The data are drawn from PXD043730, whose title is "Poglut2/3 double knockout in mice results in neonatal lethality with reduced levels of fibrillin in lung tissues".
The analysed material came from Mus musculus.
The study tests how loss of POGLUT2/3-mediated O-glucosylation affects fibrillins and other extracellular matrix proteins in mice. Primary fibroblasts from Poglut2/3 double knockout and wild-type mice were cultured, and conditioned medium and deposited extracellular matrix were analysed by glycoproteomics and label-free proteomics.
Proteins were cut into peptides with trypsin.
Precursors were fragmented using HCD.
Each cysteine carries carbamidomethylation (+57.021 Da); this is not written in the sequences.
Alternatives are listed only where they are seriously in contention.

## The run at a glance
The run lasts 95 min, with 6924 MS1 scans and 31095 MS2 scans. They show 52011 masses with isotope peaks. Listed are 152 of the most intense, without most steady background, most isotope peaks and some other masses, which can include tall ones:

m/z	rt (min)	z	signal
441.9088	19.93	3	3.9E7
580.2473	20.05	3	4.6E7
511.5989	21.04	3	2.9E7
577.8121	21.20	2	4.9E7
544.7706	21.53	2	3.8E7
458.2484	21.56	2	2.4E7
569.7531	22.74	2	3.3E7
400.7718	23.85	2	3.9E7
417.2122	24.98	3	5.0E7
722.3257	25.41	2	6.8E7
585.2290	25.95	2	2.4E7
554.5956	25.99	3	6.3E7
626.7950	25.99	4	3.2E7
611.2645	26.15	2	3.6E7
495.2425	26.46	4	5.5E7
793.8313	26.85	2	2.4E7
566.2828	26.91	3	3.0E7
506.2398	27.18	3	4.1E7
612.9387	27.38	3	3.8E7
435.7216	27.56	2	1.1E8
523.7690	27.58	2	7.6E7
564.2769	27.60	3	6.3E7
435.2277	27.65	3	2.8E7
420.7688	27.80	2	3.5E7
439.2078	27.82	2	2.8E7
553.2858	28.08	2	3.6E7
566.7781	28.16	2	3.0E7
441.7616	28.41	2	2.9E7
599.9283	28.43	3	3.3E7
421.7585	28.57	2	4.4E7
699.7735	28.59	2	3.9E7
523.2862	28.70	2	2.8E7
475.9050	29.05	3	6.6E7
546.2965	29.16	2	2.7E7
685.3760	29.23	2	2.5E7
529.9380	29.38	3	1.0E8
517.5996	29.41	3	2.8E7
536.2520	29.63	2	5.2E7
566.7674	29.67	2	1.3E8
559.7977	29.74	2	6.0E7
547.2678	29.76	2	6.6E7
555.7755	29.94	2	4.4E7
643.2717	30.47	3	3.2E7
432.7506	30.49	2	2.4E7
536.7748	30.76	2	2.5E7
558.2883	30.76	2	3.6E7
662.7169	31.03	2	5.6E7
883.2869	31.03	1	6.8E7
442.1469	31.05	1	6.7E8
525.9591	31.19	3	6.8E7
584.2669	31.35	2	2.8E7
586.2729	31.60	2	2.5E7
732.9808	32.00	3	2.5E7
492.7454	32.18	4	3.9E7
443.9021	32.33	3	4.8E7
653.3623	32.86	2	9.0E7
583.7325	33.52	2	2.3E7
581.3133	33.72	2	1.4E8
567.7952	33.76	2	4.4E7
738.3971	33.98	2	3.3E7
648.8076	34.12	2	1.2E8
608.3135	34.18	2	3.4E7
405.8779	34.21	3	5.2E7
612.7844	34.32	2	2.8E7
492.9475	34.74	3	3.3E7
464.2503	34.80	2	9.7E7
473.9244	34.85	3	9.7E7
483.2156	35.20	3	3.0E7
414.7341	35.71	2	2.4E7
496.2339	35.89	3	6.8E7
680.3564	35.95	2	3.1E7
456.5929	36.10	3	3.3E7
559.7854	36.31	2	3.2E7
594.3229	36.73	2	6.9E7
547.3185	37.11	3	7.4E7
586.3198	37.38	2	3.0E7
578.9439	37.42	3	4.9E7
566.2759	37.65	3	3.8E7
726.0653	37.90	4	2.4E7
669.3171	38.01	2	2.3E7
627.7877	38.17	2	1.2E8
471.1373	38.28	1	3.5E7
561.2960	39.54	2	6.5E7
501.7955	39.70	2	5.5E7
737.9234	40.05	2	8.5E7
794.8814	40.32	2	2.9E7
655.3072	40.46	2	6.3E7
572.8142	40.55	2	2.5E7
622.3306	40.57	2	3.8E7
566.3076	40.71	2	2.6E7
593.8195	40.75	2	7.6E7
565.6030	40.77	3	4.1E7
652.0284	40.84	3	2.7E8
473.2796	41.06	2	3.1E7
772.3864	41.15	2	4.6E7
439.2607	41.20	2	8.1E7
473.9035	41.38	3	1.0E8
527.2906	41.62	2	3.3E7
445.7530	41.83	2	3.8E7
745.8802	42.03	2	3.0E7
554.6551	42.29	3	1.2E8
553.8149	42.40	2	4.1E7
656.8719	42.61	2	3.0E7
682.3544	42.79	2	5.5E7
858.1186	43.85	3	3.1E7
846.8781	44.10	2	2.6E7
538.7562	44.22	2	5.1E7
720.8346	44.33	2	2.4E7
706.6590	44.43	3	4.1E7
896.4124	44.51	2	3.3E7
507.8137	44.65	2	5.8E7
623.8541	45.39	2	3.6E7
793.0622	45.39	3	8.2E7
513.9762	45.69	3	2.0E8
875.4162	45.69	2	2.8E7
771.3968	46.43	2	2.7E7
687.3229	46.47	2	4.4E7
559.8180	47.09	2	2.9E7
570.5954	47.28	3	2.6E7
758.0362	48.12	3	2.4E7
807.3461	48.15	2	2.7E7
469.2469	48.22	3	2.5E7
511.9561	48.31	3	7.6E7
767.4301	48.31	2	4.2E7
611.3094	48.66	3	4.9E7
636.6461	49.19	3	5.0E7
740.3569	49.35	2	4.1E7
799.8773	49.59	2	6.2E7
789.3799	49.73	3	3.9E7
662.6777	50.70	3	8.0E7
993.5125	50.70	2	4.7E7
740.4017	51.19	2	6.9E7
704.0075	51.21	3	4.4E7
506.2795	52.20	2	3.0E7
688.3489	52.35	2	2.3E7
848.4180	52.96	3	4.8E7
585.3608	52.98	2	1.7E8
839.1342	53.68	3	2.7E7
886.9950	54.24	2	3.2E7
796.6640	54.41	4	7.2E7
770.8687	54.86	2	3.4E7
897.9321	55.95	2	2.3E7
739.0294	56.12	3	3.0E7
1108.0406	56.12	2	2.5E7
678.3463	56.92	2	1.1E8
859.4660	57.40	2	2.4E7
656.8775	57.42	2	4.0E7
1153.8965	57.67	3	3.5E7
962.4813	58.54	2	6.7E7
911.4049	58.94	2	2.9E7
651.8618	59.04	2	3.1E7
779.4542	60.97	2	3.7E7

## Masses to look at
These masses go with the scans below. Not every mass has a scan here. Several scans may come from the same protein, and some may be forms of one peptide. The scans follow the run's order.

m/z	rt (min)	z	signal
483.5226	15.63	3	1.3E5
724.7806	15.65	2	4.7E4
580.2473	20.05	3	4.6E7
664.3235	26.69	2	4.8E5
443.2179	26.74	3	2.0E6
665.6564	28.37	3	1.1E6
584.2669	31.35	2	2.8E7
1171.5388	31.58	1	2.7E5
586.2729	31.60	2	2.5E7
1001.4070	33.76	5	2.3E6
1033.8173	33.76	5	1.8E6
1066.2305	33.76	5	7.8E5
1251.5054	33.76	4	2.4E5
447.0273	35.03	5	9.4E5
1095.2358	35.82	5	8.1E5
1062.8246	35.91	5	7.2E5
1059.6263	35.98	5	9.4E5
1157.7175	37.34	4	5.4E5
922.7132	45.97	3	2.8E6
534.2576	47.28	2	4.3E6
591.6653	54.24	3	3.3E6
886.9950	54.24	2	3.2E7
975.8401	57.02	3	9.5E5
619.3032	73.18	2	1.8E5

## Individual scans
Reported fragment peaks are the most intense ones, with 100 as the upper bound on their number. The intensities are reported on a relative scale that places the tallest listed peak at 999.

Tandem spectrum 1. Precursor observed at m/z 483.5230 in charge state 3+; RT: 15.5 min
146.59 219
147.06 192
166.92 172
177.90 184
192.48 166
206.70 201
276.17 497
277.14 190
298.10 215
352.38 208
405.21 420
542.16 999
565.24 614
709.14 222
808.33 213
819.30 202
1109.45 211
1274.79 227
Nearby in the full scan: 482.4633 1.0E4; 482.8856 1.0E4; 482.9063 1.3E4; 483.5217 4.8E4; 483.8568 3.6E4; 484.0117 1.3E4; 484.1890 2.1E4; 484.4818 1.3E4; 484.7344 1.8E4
Assigned peaks: 276.17 -> y2 +TR; 405.21 -> y3 +E; 565.24 -> y4 +C; 808.33 -> y6 +NE; 298.10 -> b2 +HC; 542.16 -> b4 +ED
Call: HCEDVNECETR 99%

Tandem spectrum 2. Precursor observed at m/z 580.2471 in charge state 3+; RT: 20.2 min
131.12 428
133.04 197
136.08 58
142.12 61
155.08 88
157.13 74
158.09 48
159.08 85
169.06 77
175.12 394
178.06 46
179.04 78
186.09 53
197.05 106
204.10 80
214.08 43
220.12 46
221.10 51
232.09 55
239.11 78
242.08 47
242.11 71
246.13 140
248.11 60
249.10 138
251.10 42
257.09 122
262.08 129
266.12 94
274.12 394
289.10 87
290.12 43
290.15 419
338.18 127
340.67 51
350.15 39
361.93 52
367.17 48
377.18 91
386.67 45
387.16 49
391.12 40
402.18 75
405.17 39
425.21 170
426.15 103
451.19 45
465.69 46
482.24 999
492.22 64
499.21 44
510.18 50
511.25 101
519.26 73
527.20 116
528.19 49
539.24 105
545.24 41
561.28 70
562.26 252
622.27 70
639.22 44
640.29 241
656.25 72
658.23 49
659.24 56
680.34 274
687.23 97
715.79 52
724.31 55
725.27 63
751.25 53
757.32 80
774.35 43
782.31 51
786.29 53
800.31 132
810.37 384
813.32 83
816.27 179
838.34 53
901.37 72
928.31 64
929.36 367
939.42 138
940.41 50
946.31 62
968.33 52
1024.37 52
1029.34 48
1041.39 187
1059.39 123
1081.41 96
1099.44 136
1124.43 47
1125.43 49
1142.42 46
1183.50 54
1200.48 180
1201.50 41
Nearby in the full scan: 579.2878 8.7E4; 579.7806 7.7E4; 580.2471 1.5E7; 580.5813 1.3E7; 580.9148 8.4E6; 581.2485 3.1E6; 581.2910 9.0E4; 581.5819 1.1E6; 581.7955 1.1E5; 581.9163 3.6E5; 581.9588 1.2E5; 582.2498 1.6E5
Assigned peaks: -
Call: unassigned

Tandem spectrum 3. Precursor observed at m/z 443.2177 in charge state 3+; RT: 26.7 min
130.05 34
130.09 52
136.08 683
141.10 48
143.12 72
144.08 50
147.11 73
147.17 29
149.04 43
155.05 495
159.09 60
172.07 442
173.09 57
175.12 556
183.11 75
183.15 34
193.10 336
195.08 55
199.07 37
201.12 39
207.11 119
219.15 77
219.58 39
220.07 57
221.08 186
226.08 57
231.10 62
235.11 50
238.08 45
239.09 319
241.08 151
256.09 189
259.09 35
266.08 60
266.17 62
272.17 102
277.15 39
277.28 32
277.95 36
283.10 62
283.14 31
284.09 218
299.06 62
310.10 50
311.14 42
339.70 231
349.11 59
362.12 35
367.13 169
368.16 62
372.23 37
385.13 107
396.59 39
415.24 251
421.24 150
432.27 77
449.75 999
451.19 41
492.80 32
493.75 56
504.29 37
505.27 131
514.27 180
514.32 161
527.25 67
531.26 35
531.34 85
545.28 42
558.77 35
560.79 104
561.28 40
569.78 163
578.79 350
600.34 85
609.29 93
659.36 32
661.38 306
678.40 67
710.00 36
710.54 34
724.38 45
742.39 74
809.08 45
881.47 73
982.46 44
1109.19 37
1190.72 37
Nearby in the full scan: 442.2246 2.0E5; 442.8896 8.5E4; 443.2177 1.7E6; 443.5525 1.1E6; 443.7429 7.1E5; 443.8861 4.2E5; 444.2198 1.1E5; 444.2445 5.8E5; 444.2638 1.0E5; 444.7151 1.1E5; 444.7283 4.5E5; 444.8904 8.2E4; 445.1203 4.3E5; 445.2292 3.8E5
Assigned peaks: 175.12 -> y1 +R; 432.27 -> y3 +TR; 531.34 -> y4 +V; 266.17 -> y4++; 678.40 -> y5 +F; 339.70 -> y5++; 421.24 -> y6++ +Y; 449.75 -> y7++ +G; 514.27 -> y8++ +E; 578.79 -> y9++ +E; 172.07 -> b2 +GN; 415.24 -> y3-NH3; 661.38 -> y5-NH3; 881.47 -> y7-NH3; 505.27 -> y8-H2O++; 569.78 -> y9-H2O++; 155.05 -> b2-NH3; 283.10 -> b3-H2O; 284.09 -> b3-NH3; 144.08 -> a2; 183.11 -> internal-VT-H2O; 201.12 -> internal-VT; 231.10 -> internal-EE-CO; 241.08 -> internal-EE-H2O; 259.09 -> internal-EE; 311.14 -> internal-YF; 368.16 -> internal-GYF; 504.29 -> internal-FVTR; 136.08 -> imm(Y)
Call: GNEEGYFVTRR 99%

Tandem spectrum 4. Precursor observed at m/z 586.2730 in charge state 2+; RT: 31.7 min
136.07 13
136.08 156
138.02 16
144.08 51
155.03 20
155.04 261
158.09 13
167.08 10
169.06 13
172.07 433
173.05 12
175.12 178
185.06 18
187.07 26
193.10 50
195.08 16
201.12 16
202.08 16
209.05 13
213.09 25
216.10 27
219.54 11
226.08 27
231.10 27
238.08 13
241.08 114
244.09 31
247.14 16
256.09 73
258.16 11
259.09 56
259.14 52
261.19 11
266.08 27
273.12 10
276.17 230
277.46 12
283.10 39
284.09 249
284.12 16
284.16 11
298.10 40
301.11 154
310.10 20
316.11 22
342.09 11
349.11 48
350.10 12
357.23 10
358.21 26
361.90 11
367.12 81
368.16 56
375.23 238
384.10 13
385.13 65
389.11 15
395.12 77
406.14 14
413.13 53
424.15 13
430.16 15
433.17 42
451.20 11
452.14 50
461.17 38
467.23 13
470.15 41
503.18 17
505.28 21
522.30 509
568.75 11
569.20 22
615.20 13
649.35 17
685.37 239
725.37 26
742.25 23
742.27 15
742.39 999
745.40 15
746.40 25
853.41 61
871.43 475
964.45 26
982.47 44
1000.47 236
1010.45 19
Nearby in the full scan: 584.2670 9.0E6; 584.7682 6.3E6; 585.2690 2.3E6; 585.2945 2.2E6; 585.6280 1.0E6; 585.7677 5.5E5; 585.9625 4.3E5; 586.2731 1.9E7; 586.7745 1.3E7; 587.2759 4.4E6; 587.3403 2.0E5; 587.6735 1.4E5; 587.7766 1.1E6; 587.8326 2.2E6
Relative to scan 3, the neutral mass is about 156.10 Da lighter. Shared peaks include that scan's b2 and y1. Moved by the same mass: that scan's y3 to 276.17 (y2 here), y4 to 375.23 (y3 here), y5 to 522.30 (y4 here).
Assigned peaks: 175.12 -> y1 +R; 276.17 -> y2 +T; 375.23 -> y3 +V; 522.30 -> y4 +F; 685.37 -> y5 +Y; 742.39 -> y6 +G; 871.43 -> y7 +E; 1000.47 -> y8 +E; 172.07 -> b2 +GN; 301.11 -> b3 +E; 430.16 -> b4 +E; 158.09 -> y1-NH3; 258.16 -> y2-H2O; 259.14 -> y2-NH3; 357.23 -> y3-H2O; 358.21 -> y3-NH3; 853.41 -> y7-H2O; 982.47 -> y8-H2O; 155.04 -> b2-NH3; 283.10 -> b3-H2O; 284.09 -> b3-NH3; 413.13 -> b4-NH3; 470.15 -> b5-NH3; 144.08 -> a2; 273.12 -> a3; 169.06 -> internal-EG-H2O; 187.07 -> internal-EG; 201.12 -> internal-VT; 216.10 -> internal-NE-CO; 226.08 -> internal-NE-H2O; 231.10 -> internal-EE-CO; 241.08 -> internal-EE-H2O; 244.09 -> internal-NE; 247.14 -> internal-FV; 259.09 -> internal-EE; 298.10 -> internal-EEG-H2O; 316.11 -> internal-EEG; 368.16 -> internal-GYF; 467.23 -> internal-GYFV; 136.08 -> imm(Y)
Call: GNEEGYFVTR 99%

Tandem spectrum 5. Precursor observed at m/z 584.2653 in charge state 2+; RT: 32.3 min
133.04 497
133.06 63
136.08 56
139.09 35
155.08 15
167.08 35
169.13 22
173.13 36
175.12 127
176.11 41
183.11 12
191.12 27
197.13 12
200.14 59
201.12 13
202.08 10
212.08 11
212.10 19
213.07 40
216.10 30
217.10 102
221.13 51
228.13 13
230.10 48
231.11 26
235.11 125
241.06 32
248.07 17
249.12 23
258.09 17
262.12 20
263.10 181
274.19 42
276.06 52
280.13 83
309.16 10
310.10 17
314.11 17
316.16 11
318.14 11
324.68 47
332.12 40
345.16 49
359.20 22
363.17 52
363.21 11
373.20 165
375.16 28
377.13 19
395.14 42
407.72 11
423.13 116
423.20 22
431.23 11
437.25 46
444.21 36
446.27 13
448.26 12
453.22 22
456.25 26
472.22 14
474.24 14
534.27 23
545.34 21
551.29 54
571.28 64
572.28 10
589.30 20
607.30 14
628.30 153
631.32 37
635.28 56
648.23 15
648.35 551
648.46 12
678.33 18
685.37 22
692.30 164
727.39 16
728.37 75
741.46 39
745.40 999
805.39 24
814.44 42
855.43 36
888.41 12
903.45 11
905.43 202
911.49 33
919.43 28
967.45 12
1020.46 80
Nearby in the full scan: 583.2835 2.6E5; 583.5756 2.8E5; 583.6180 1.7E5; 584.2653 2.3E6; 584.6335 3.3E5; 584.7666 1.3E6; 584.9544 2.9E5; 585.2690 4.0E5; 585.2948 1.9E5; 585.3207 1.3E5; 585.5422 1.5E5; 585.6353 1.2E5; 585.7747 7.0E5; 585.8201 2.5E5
Assigned peaks: 175.12 -> y1 +R; 274.19 -> y2 +V; 437.25 -> y3 +Y; 551.29 -> y4 +N; 648.35 -> y5 +P; 324.68 -> y5++; 745.40 -> y6 +P; 373.20 -> y6++; 905.43 -> y7 +C; 453.22 -> y7++; 1020.46 -> y8 +D; 263.10 -> b2 +FD; 423.13 -> b3 +C; 534.27 -> y4-NH3; 631.32 -> y5-NH3; 316.16 -> y5-NH3++; 728.37 -> y6-NH3; 888.41 -> y7-NH3; 235.11 -> a2; 395.14 -> a3; 212.10 -> internal-PN; 230.10 -> internal-CP-CO; 248.07 -> internal-DC-CO; 258.09 -> internal-CP; 276.06 -> internal-DC; 309.16 -> internal-PPN; 375.16 -> internal-PNY; 472.22 -> internal-PPNY; 474.24 -> internal-PNYV; 571.28 -> internal-PPNYV; 133.04 -> imm(C(cam)); 136.08 -> imm(Y)
Call: FDCPPNYVR 99%

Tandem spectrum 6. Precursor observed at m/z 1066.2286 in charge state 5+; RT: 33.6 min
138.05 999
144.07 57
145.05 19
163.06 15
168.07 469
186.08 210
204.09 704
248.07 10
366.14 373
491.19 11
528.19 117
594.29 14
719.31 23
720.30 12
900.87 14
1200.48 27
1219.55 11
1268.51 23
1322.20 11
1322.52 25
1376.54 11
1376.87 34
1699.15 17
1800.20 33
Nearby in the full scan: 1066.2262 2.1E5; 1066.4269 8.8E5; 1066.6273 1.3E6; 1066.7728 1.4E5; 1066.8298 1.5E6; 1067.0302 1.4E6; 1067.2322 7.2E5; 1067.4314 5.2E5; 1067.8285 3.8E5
Assigned peaks: -
Call: not identified

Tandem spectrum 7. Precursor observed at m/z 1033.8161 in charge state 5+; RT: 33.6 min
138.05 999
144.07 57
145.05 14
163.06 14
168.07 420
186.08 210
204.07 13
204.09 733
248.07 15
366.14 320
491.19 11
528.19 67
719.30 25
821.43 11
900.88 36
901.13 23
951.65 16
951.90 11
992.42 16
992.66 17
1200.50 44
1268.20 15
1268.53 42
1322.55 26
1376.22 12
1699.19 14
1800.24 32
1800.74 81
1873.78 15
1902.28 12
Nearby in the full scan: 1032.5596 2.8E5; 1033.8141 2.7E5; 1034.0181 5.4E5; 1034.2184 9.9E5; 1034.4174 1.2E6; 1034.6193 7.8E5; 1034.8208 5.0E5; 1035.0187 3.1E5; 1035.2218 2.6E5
Assigned peaks: -
Call: no confident match

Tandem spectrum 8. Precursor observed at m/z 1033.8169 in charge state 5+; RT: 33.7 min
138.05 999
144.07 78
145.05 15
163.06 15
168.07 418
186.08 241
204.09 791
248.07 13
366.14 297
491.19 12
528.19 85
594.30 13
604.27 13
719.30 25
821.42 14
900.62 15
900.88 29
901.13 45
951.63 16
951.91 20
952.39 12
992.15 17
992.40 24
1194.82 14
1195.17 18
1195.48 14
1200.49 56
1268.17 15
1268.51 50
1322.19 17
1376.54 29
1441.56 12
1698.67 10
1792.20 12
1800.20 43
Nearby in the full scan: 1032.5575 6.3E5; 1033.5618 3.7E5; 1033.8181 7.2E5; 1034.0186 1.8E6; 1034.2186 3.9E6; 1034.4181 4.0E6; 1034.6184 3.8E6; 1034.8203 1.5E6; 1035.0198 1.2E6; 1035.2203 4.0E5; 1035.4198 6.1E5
Assigned peaks: -
Call: not identified

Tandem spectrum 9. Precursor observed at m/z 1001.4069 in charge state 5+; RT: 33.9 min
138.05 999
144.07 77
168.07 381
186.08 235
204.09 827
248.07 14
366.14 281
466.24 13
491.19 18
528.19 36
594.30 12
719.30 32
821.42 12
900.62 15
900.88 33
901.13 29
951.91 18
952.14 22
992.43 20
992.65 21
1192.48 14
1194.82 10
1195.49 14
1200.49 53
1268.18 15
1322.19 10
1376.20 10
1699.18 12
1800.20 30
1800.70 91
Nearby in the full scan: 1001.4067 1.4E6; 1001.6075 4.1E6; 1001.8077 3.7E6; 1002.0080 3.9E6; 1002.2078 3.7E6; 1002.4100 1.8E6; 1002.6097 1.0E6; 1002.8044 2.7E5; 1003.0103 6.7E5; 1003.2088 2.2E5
Assigned peaks: 466.24 -> y4; 594.30 -> y5 +Q; 821.42 -> y7 +NI; 248.07 -> b2 +SC; 491.19 -> b4 +KD; 719.30 -> b6 +LD; 138.05 -> ox HexNAc fragment; 144.07 -> ox HexNAc fragment; 168.07 -> ox HexNAc-2H2O; 186.08 -> ox HexNAc-H2O; 204.09 -> ox HexNAc; 366.14 -> ox HexHexNAc; 528.19 -> ox Hex2HexNAc; 900.62 -> Y1++++; 1268.18 -> Y2+++
Call: SCKDLDECALGTHNCSEAETCHNIQGSFR carrying about 1607 Da of N-glycan of unsettled composition 90%

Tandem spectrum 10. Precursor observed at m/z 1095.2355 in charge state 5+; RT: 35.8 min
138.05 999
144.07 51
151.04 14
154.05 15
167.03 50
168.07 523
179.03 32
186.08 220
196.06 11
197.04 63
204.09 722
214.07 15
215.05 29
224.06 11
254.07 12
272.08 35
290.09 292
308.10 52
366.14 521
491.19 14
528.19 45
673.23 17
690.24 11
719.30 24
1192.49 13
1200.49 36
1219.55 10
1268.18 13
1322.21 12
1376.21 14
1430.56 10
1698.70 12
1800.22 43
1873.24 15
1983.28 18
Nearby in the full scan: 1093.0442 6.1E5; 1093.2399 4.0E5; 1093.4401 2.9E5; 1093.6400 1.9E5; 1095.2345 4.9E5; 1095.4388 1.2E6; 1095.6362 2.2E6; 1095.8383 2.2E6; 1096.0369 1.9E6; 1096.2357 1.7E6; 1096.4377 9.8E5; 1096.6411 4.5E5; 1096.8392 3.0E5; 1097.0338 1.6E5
Assigned peaks: -
Call: unidentified

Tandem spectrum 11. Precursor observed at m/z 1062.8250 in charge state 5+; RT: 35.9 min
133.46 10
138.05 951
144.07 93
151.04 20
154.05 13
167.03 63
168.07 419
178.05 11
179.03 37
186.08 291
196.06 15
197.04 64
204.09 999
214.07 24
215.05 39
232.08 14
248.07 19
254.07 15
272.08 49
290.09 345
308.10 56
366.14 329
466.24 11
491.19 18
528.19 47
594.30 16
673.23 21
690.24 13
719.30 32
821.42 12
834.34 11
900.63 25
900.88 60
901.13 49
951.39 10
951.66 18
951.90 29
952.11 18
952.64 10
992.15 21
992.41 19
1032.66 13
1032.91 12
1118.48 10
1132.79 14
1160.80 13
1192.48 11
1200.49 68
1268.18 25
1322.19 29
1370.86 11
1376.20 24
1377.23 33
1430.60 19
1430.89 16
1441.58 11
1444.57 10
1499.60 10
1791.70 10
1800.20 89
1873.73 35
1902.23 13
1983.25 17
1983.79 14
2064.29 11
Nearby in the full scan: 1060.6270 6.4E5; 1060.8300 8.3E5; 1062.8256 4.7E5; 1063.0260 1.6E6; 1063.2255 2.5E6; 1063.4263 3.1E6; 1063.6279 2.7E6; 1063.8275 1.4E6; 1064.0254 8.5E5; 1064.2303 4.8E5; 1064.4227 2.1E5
Assigned peaks: 466.24 -> y4; 594.30 -> y5 +Q; 248.07 -> b2 +SC; 491.19 -> b4 +KD; 719.30 -> b6 +LD; 138.05 -> ox HexNAc fragment; 144.07 -> ox HexNAc fragment; 168.07 -> ox HexNAc-2H2O; 186.08 -> ox HexNAc-H2O; 204.09 -> ox HexNAc; 366.14 -> ox HexHexNAc; 528.19 -> ox Hex2HexNAc; 900.63 -> Y1++++; 951.39 -> Y2++++; 900.88 -> Y1++++ isotope; 901.13 -> Y1++++ 2nd isotope
Call: SCKDLDECALGTHNCSEAETCHNIQGSFR plus an N-glycan near 1914 Da; its composition is open 90%

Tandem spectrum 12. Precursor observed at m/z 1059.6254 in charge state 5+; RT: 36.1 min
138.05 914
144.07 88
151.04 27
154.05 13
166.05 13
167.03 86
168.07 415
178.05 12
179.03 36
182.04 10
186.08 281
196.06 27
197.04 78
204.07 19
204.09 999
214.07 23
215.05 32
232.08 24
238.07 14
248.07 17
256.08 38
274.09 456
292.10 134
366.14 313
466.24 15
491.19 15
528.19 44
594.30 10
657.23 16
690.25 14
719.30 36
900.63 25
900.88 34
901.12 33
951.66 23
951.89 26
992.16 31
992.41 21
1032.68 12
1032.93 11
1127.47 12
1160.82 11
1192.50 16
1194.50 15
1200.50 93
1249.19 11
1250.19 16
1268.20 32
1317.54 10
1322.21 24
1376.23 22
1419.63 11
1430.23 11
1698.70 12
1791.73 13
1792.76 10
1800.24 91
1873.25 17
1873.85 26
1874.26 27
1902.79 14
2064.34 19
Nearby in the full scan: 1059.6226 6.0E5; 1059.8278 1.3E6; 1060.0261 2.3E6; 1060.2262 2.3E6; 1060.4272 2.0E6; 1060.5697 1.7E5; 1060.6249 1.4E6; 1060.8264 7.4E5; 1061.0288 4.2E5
Assigned peaks: 466.24 -> y4; 594.30 -> y5 +Q; 1419.63 -> y12; 248.07 -> b2 +SC; 491.19 -> b4 +KD; 719.30 -> b6 +LD; 1192.50 -> b10; 138.05 -> ox HexNAc fragment; 144.07 -> ox HexNAc fragment; 168.07 -> ox HexNAc-2H2O; 186.08 -> ox HexNAc-H2O; 204.09 -> ox HexNAc; 274.09 -> ox NeuAc-H2O; 292.10 -> ox NeuAc; 366.14 -> ox HexHexNAc; 528.19 -> ox Hex2HexNAc; 657.23 -> ox HexHexNAcNeuAc; 900.63 -> Y1++++; 1200.50 -> Y1+++; 1249.19 -> Y1+Fuc+++; 1268.20 -> Y2+++; 1322.21 -> Y3+++; 1376.23 -> Y4+++; 1430.23 -> Y5+++; 1698.70 -> Y0++; 1800.24 -> Y1++; 900.88 -> Y1++++ isotope; 901.12 -> Y1++++ 2nd isotope
Call: SCKDLDECALGTHN(+1897.68)CSEAETCHNIQGSFR 90%

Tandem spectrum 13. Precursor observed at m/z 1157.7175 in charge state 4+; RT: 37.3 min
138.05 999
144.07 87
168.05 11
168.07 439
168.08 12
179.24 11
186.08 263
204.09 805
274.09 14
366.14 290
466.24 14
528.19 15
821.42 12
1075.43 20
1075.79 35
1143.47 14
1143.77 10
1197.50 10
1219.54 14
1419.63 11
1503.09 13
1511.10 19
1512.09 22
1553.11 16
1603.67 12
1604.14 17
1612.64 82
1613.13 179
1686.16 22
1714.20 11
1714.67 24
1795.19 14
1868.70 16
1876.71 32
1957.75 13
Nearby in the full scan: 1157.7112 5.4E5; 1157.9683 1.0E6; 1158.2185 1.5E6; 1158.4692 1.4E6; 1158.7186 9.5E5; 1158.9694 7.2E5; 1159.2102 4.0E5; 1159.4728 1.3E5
Assigned peaks: -
Call: not identified

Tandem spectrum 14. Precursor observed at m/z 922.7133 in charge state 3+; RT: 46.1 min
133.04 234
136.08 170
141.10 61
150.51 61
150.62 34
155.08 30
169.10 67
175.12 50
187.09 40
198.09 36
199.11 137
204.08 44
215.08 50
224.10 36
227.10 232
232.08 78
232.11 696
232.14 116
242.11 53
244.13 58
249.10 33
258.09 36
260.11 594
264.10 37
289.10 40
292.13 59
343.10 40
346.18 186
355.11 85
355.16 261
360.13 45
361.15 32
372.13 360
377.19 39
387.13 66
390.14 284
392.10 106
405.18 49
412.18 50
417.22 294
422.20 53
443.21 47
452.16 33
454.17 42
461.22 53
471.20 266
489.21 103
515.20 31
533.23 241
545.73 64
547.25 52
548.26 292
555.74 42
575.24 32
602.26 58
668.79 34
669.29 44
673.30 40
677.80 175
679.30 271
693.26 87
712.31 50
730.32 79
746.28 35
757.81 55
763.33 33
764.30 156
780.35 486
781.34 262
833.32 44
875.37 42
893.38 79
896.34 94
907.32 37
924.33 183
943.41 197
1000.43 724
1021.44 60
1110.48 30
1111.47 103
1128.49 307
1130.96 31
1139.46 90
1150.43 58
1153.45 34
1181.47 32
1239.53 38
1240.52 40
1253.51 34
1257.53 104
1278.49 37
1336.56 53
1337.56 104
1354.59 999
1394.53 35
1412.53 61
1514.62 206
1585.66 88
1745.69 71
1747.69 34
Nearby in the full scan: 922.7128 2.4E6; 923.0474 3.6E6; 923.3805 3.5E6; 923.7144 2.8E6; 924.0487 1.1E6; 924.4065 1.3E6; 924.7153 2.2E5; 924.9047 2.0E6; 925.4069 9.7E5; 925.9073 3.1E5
Assigned peaks: -
Call: not identified

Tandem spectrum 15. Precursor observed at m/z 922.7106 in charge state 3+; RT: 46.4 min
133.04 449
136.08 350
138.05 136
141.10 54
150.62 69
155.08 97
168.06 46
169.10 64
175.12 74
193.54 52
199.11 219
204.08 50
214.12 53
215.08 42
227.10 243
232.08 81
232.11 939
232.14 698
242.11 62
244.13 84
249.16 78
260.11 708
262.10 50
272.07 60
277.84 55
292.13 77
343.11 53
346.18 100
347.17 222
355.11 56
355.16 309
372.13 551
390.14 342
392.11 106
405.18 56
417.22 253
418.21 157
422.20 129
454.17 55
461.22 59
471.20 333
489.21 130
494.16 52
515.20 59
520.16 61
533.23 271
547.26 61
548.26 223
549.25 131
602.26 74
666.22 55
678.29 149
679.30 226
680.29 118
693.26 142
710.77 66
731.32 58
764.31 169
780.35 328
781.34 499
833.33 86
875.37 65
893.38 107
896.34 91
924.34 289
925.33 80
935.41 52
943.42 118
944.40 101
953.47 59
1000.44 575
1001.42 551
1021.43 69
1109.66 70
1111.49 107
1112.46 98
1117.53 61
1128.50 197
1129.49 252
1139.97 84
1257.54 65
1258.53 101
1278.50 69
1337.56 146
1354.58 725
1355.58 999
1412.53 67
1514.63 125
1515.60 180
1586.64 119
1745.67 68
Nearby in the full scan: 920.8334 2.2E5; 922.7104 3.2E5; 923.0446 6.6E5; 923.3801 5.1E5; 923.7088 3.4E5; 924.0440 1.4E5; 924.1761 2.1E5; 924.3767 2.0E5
Assigned peaks: -
Call: no peptide assigned

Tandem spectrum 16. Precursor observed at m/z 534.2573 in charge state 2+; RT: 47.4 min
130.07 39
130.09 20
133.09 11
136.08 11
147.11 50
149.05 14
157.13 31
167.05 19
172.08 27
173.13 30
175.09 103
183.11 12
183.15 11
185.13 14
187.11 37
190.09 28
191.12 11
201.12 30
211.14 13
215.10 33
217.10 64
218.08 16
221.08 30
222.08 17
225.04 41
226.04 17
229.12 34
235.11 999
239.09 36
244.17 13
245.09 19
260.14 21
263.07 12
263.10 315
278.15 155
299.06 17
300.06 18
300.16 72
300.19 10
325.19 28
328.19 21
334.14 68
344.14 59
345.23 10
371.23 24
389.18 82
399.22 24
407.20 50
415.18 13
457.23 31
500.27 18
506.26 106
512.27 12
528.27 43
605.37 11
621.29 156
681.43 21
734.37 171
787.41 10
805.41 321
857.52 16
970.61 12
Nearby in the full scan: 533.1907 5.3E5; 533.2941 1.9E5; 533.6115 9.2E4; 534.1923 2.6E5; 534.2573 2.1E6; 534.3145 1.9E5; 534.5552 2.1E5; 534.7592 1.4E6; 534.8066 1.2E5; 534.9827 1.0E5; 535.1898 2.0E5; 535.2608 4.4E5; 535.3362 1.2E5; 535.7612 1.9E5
Assigned peaks: 147.11 -> y1 +K; 278.15 -> y2 +M; 407.20 -> y3 +E; 506.26 -> y4 +V; 621.29 -> y5 +D; 734.37 -> y6 +L; 805.41 -> y7 +A; 263.10 -> b2 +DF; 334.14 -> b3 +A; 130.09 -> y1-NH3; 260.14 -> y2-H2O; 389.18 -> y3-H2O; 787.41 -> y7-H2O; 245.09 -> b2-H2O; 235.11 -> a2; 157.13 -> internal-AL-CO; 185.13 -> internal-AL; 187.11 -> internal-DV-CO; 201.12 -> internal-LD-CO; 215.10 -> internal-DV; 229.12 -> internal-LD; 300.16 -> internal-ALD; 328.19 -> internal-LDV; 344.14 -> internal-DVE; 399.22 -> internal-ALDV; 457.23 -> internal-LDVE
Call: DFALDVEMK 99%

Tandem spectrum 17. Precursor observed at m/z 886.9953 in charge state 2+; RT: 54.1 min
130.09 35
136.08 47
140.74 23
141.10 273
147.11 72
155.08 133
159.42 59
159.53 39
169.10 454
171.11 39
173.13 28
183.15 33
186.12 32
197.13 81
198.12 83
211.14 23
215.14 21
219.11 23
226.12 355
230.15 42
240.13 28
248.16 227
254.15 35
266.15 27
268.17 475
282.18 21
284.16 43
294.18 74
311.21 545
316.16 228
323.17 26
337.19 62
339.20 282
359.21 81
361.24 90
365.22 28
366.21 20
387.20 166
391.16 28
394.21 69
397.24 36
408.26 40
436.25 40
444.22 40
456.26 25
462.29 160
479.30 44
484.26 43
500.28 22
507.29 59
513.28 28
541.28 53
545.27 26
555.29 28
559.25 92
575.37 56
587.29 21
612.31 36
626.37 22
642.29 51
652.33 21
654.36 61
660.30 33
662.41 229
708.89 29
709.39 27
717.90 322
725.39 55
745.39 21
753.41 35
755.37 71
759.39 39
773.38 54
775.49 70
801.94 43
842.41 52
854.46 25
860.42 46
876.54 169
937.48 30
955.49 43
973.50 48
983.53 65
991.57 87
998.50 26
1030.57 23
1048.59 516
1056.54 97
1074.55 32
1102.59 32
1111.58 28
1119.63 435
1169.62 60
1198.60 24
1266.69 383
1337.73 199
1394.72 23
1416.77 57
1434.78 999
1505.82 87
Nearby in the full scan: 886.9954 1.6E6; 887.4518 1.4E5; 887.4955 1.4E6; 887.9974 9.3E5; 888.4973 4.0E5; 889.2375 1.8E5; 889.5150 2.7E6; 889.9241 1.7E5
Assigned peaks: 147.11 -> y1 +K; 248.16 -> y2 +T; 361.24 -> y3 +I; 462.29 -> y4 +T; 575.37 -> y5 +L; 662.41 -> y6 +S; 775.49 -> y7 +I; 876.54 -> y8 +T; 991.57 -> y9 +D; 1048.59 -> y10 +G; 1119.63 -> y11 +A; 1266.69 -> y12 +F; 1337.73 -> y13 +A; 1434.78 -> y14 +P; 717.90 -> y14++; 1505.82 -> y15 +A; 753.41 -> y15++; 801.94 -> y16++ +P; 171.11 -> b2 +IG; 268.17 -> b3 +P; 339.20 -> b4 +A; 436.25 -> b5 +P; 507.29 -> b6 +A; 654.36 -> b7 +F; 725.39 -> b8 +A; 998.50 -> b11 +GDT; 1111.58 -> b12 +I; 1198.60 -> b13 +S; 130.09 -> y1-NH3; 230.15 -> y2-H2O; 1030.57 -> y10-H2O; 1102.59 -> y11-NH3; 1416.77 -> y14-H2O; 708.89 -> y14-H2O++; 709.39 -> y14-NH3++; 1394.72 -> b15-H2O; 311.21 -> a4; 408.26 -> a5; 479.30 -> a6; 626.37 -> a7; 141.10 -> internal-PA-CO; 155.08 -> internal-GP; 169.10 -> internal-PA; 197.13 -> internal-TI-H2O; 215.14 -> internal-TI; 219.11 -> internal-AF; 226.12 -> internal-GPA; 240.13 -> internal-APA; 266.15 -> internal-PAP; 316.16 -> internal-PAF; 323.17 -> internal-GPAP; 337.19 -> internal-PAPA; 387.20 -> internal-APAF; 391.16 -> internal-FAGD; 444.22 -> internal-PAFAG; 484.26 -> internal-PAPAF; 555.29 -> internal-PAPAFA; 559.25 -> internal-PAFAGD
Call: IGPAPAFAGDTISLTITK 99%

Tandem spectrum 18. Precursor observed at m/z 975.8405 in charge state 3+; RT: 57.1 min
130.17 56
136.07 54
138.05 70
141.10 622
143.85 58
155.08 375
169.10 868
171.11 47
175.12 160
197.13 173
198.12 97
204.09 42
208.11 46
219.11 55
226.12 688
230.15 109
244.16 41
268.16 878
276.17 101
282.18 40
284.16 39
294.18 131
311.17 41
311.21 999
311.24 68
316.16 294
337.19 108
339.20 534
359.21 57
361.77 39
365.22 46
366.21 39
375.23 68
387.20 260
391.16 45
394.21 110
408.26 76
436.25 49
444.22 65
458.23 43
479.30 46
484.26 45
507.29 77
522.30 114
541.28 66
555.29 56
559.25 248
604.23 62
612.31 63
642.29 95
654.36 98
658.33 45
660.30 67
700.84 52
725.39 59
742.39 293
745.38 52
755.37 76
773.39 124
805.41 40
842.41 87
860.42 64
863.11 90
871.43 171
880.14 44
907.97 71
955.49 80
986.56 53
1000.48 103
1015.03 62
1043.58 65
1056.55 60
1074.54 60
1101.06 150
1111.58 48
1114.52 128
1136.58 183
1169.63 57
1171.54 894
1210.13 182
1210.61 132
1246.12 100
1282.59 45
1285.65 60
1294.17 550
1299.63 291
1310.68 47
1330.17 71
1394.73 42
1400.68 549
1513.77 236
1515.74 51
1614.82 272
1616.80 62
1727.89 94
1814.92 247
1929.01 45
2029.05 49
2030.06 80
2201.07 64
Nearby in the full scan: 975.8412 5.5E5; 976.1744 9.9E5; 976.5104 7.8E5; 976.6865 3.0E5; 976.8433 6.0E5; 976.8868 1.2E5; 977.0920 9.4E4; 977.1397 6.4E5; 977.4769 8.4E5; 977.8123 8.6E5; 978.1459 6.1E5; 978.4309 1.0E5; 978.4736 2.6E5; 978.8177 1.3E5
Relative to scan 17, this peptide measures about 1152.52 Da heavier. The peaks in common include scan 17's b2, b3, b4, b5, b6, b7, b8 and b12. Shifted by that mass: that scan's y1 to 1299.63 (y11 here), y2 to 1400.68 (y12 here), y3 to 1513.77 (y13 here), y4 to 1614.82 (y14 here), y5 to 1727.89 (y15 here).
Assigned peaks: 175.12 -> y1 +R; 276.17 -> y2 +T; 375.23 -> y3 +V; 522.30 -> y4 +F; 742.39 -> y6 +GY; 871.43 -> y7 +E; 1000.48 -> y8 +E; 1114.52 -> y9 +N; 1171.54 -> y10 +G; 1299.63 -> y11 +K; 1400.68 -> y12 +T; 700.84 -> y12++; 1513.77 -> y13 +I; 1614.82 -> y14 +T; 1727.89 -> y15 +L; 1814.92 -> y16 +S; 907.97 -> y16++; 2029.05 -> y18 +TI; 1015.03 -> y18++; 1101.06 -> y20++ +GD; 1136.58 -> y21++ +A; 1294.17 -> y24++ +PAF; 171.11 -> b2 +IG; 268.16 -> b3 +P; 339.20 -> b4 +A; 436.25 -> b5 +P; 507.29 -> b6 +A; 654.36 -> b7 +F; 725.39 -> b8 +A; 1111.58 -> b12; 1282.59 -> y11-NH3; 955.49 -> y17-H2O++; 1285.65 -> y24-NH3++; 1394.73 -> b15-H2O; 311.21 -> a4; 408.26 -> a5; 479.30 -> a6; 141.10 -> internal-PA-CO; 155.08 -> internal-GP; 169.10 -> internal-PA; 219.11 -> internal-AF; 226.12 -> internal-GPA; 230.15 -> internal-TK; 316.16 -> internal-PAF; 337.19 -> internal-PAPA; 387.20 -> internal-APAF; 391.16 -> internal-FAGD; 444.22 -> internal-PAFAG; 484.26 -> internal-PAPAF; 555.29 -> internal-PAPAFA; 559.25 -> internal-PAFAGD; 136.07 -> imm(Y); 2030.06 -> y18 isotope
Call: IGPAPAFAGDTISLTITKGNEEGYFVTR 99%

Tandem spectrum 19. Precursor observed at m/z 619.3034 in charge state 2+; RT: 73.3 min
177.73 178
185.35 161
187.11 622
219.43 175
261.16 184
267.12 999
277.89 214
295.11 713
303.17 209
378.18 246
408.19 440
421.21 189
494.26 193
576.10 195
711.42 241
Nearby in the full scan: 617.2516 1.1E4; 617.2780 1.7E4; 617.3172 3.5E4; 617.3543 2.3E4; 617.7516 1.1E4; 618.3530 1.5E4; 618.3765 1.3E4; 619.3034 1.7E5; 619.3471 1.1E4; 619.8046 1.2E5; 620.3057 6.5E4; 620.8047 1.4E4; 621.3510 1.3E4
Assigned peaks: 187.11 -> y2 +AP; 295.11 -> b2 +MY; 408.19 -> b3 +I; 267.12 -> a2; 261.16 -> internal-IF; 421.21 -> internal-TTFA
Call: MYIFFTTFAP 90%

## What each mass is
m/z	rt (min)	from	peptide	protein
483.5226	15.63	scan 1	HCEDVNECETR	Fbln2
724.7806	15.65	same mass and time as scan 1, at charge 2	HCEDVNECETR	Fbln2
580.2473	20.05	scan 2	unknown	-
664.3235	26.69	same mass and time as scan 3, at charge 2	GNEEGYFVTRR	Fbln2
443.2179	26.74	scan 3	GNEEGYFVTRR	Fbln2
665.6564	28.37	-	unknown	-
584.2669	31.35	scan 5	FDCPPNYVR	Fbln2
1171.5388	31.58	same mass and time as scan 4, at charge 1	GNEEGYFVTR	Fbln2
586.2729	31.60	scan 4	GNEEGYFVTR	Fbln2
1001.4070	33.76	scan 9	SCKDLDECALGTHNCSEAETCHNIQGSFR with an N-glycan of about 1607 Da, composition not settled	Fbln2
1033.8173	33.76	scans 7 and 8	unknown	-
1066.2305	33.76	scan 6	unknown	-
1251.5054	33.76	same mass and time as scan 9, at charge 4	SCKDLDECALGTHNCSEAETCHNIQGSFR, glycosylated (about 1607 Da of glycan, composition uncertain)	Fbln2
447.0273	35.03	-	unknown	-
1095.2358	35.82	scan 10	unknown	-
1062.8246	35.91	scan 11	SCKDLDECALGTHNCSEAETCHNIQGSFR carrying about 1914 Da of N-glycan of unsettled composition	Fbln2
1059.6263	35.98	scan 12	SCKDLDECALGTHN(+1897.68)CSEAETCHNIQGSFR	Fbln2
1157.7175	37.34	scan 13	unknown	-
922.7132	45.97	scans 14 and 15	unknown	-
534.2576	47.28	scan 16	DFALDVEMK	Fbln2
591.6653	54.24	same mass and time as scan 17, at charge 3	IGPAPAFAGDTISLTITK	Fbln2
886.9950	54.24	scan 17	IGPAPAFAGDTISLTITK	Fbln2
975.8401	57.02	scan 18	IGPAPAFAGDTISLTITKGNEEGYFVTR	Fbln2
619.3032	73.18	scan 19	MYIFFTTFAP	Fbln2

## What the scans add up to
- Scans 1, 3, 4, 5, 9, 11, 12, 16, 17, 18 and 19: 9 peptides of Fibulin-2 (Fbln2, P37889). These scans cover residues 977-987, 1059-1087, 1091-1099, 1143-1171, 1190-1198 and 1212-1221 of its 1221 residues.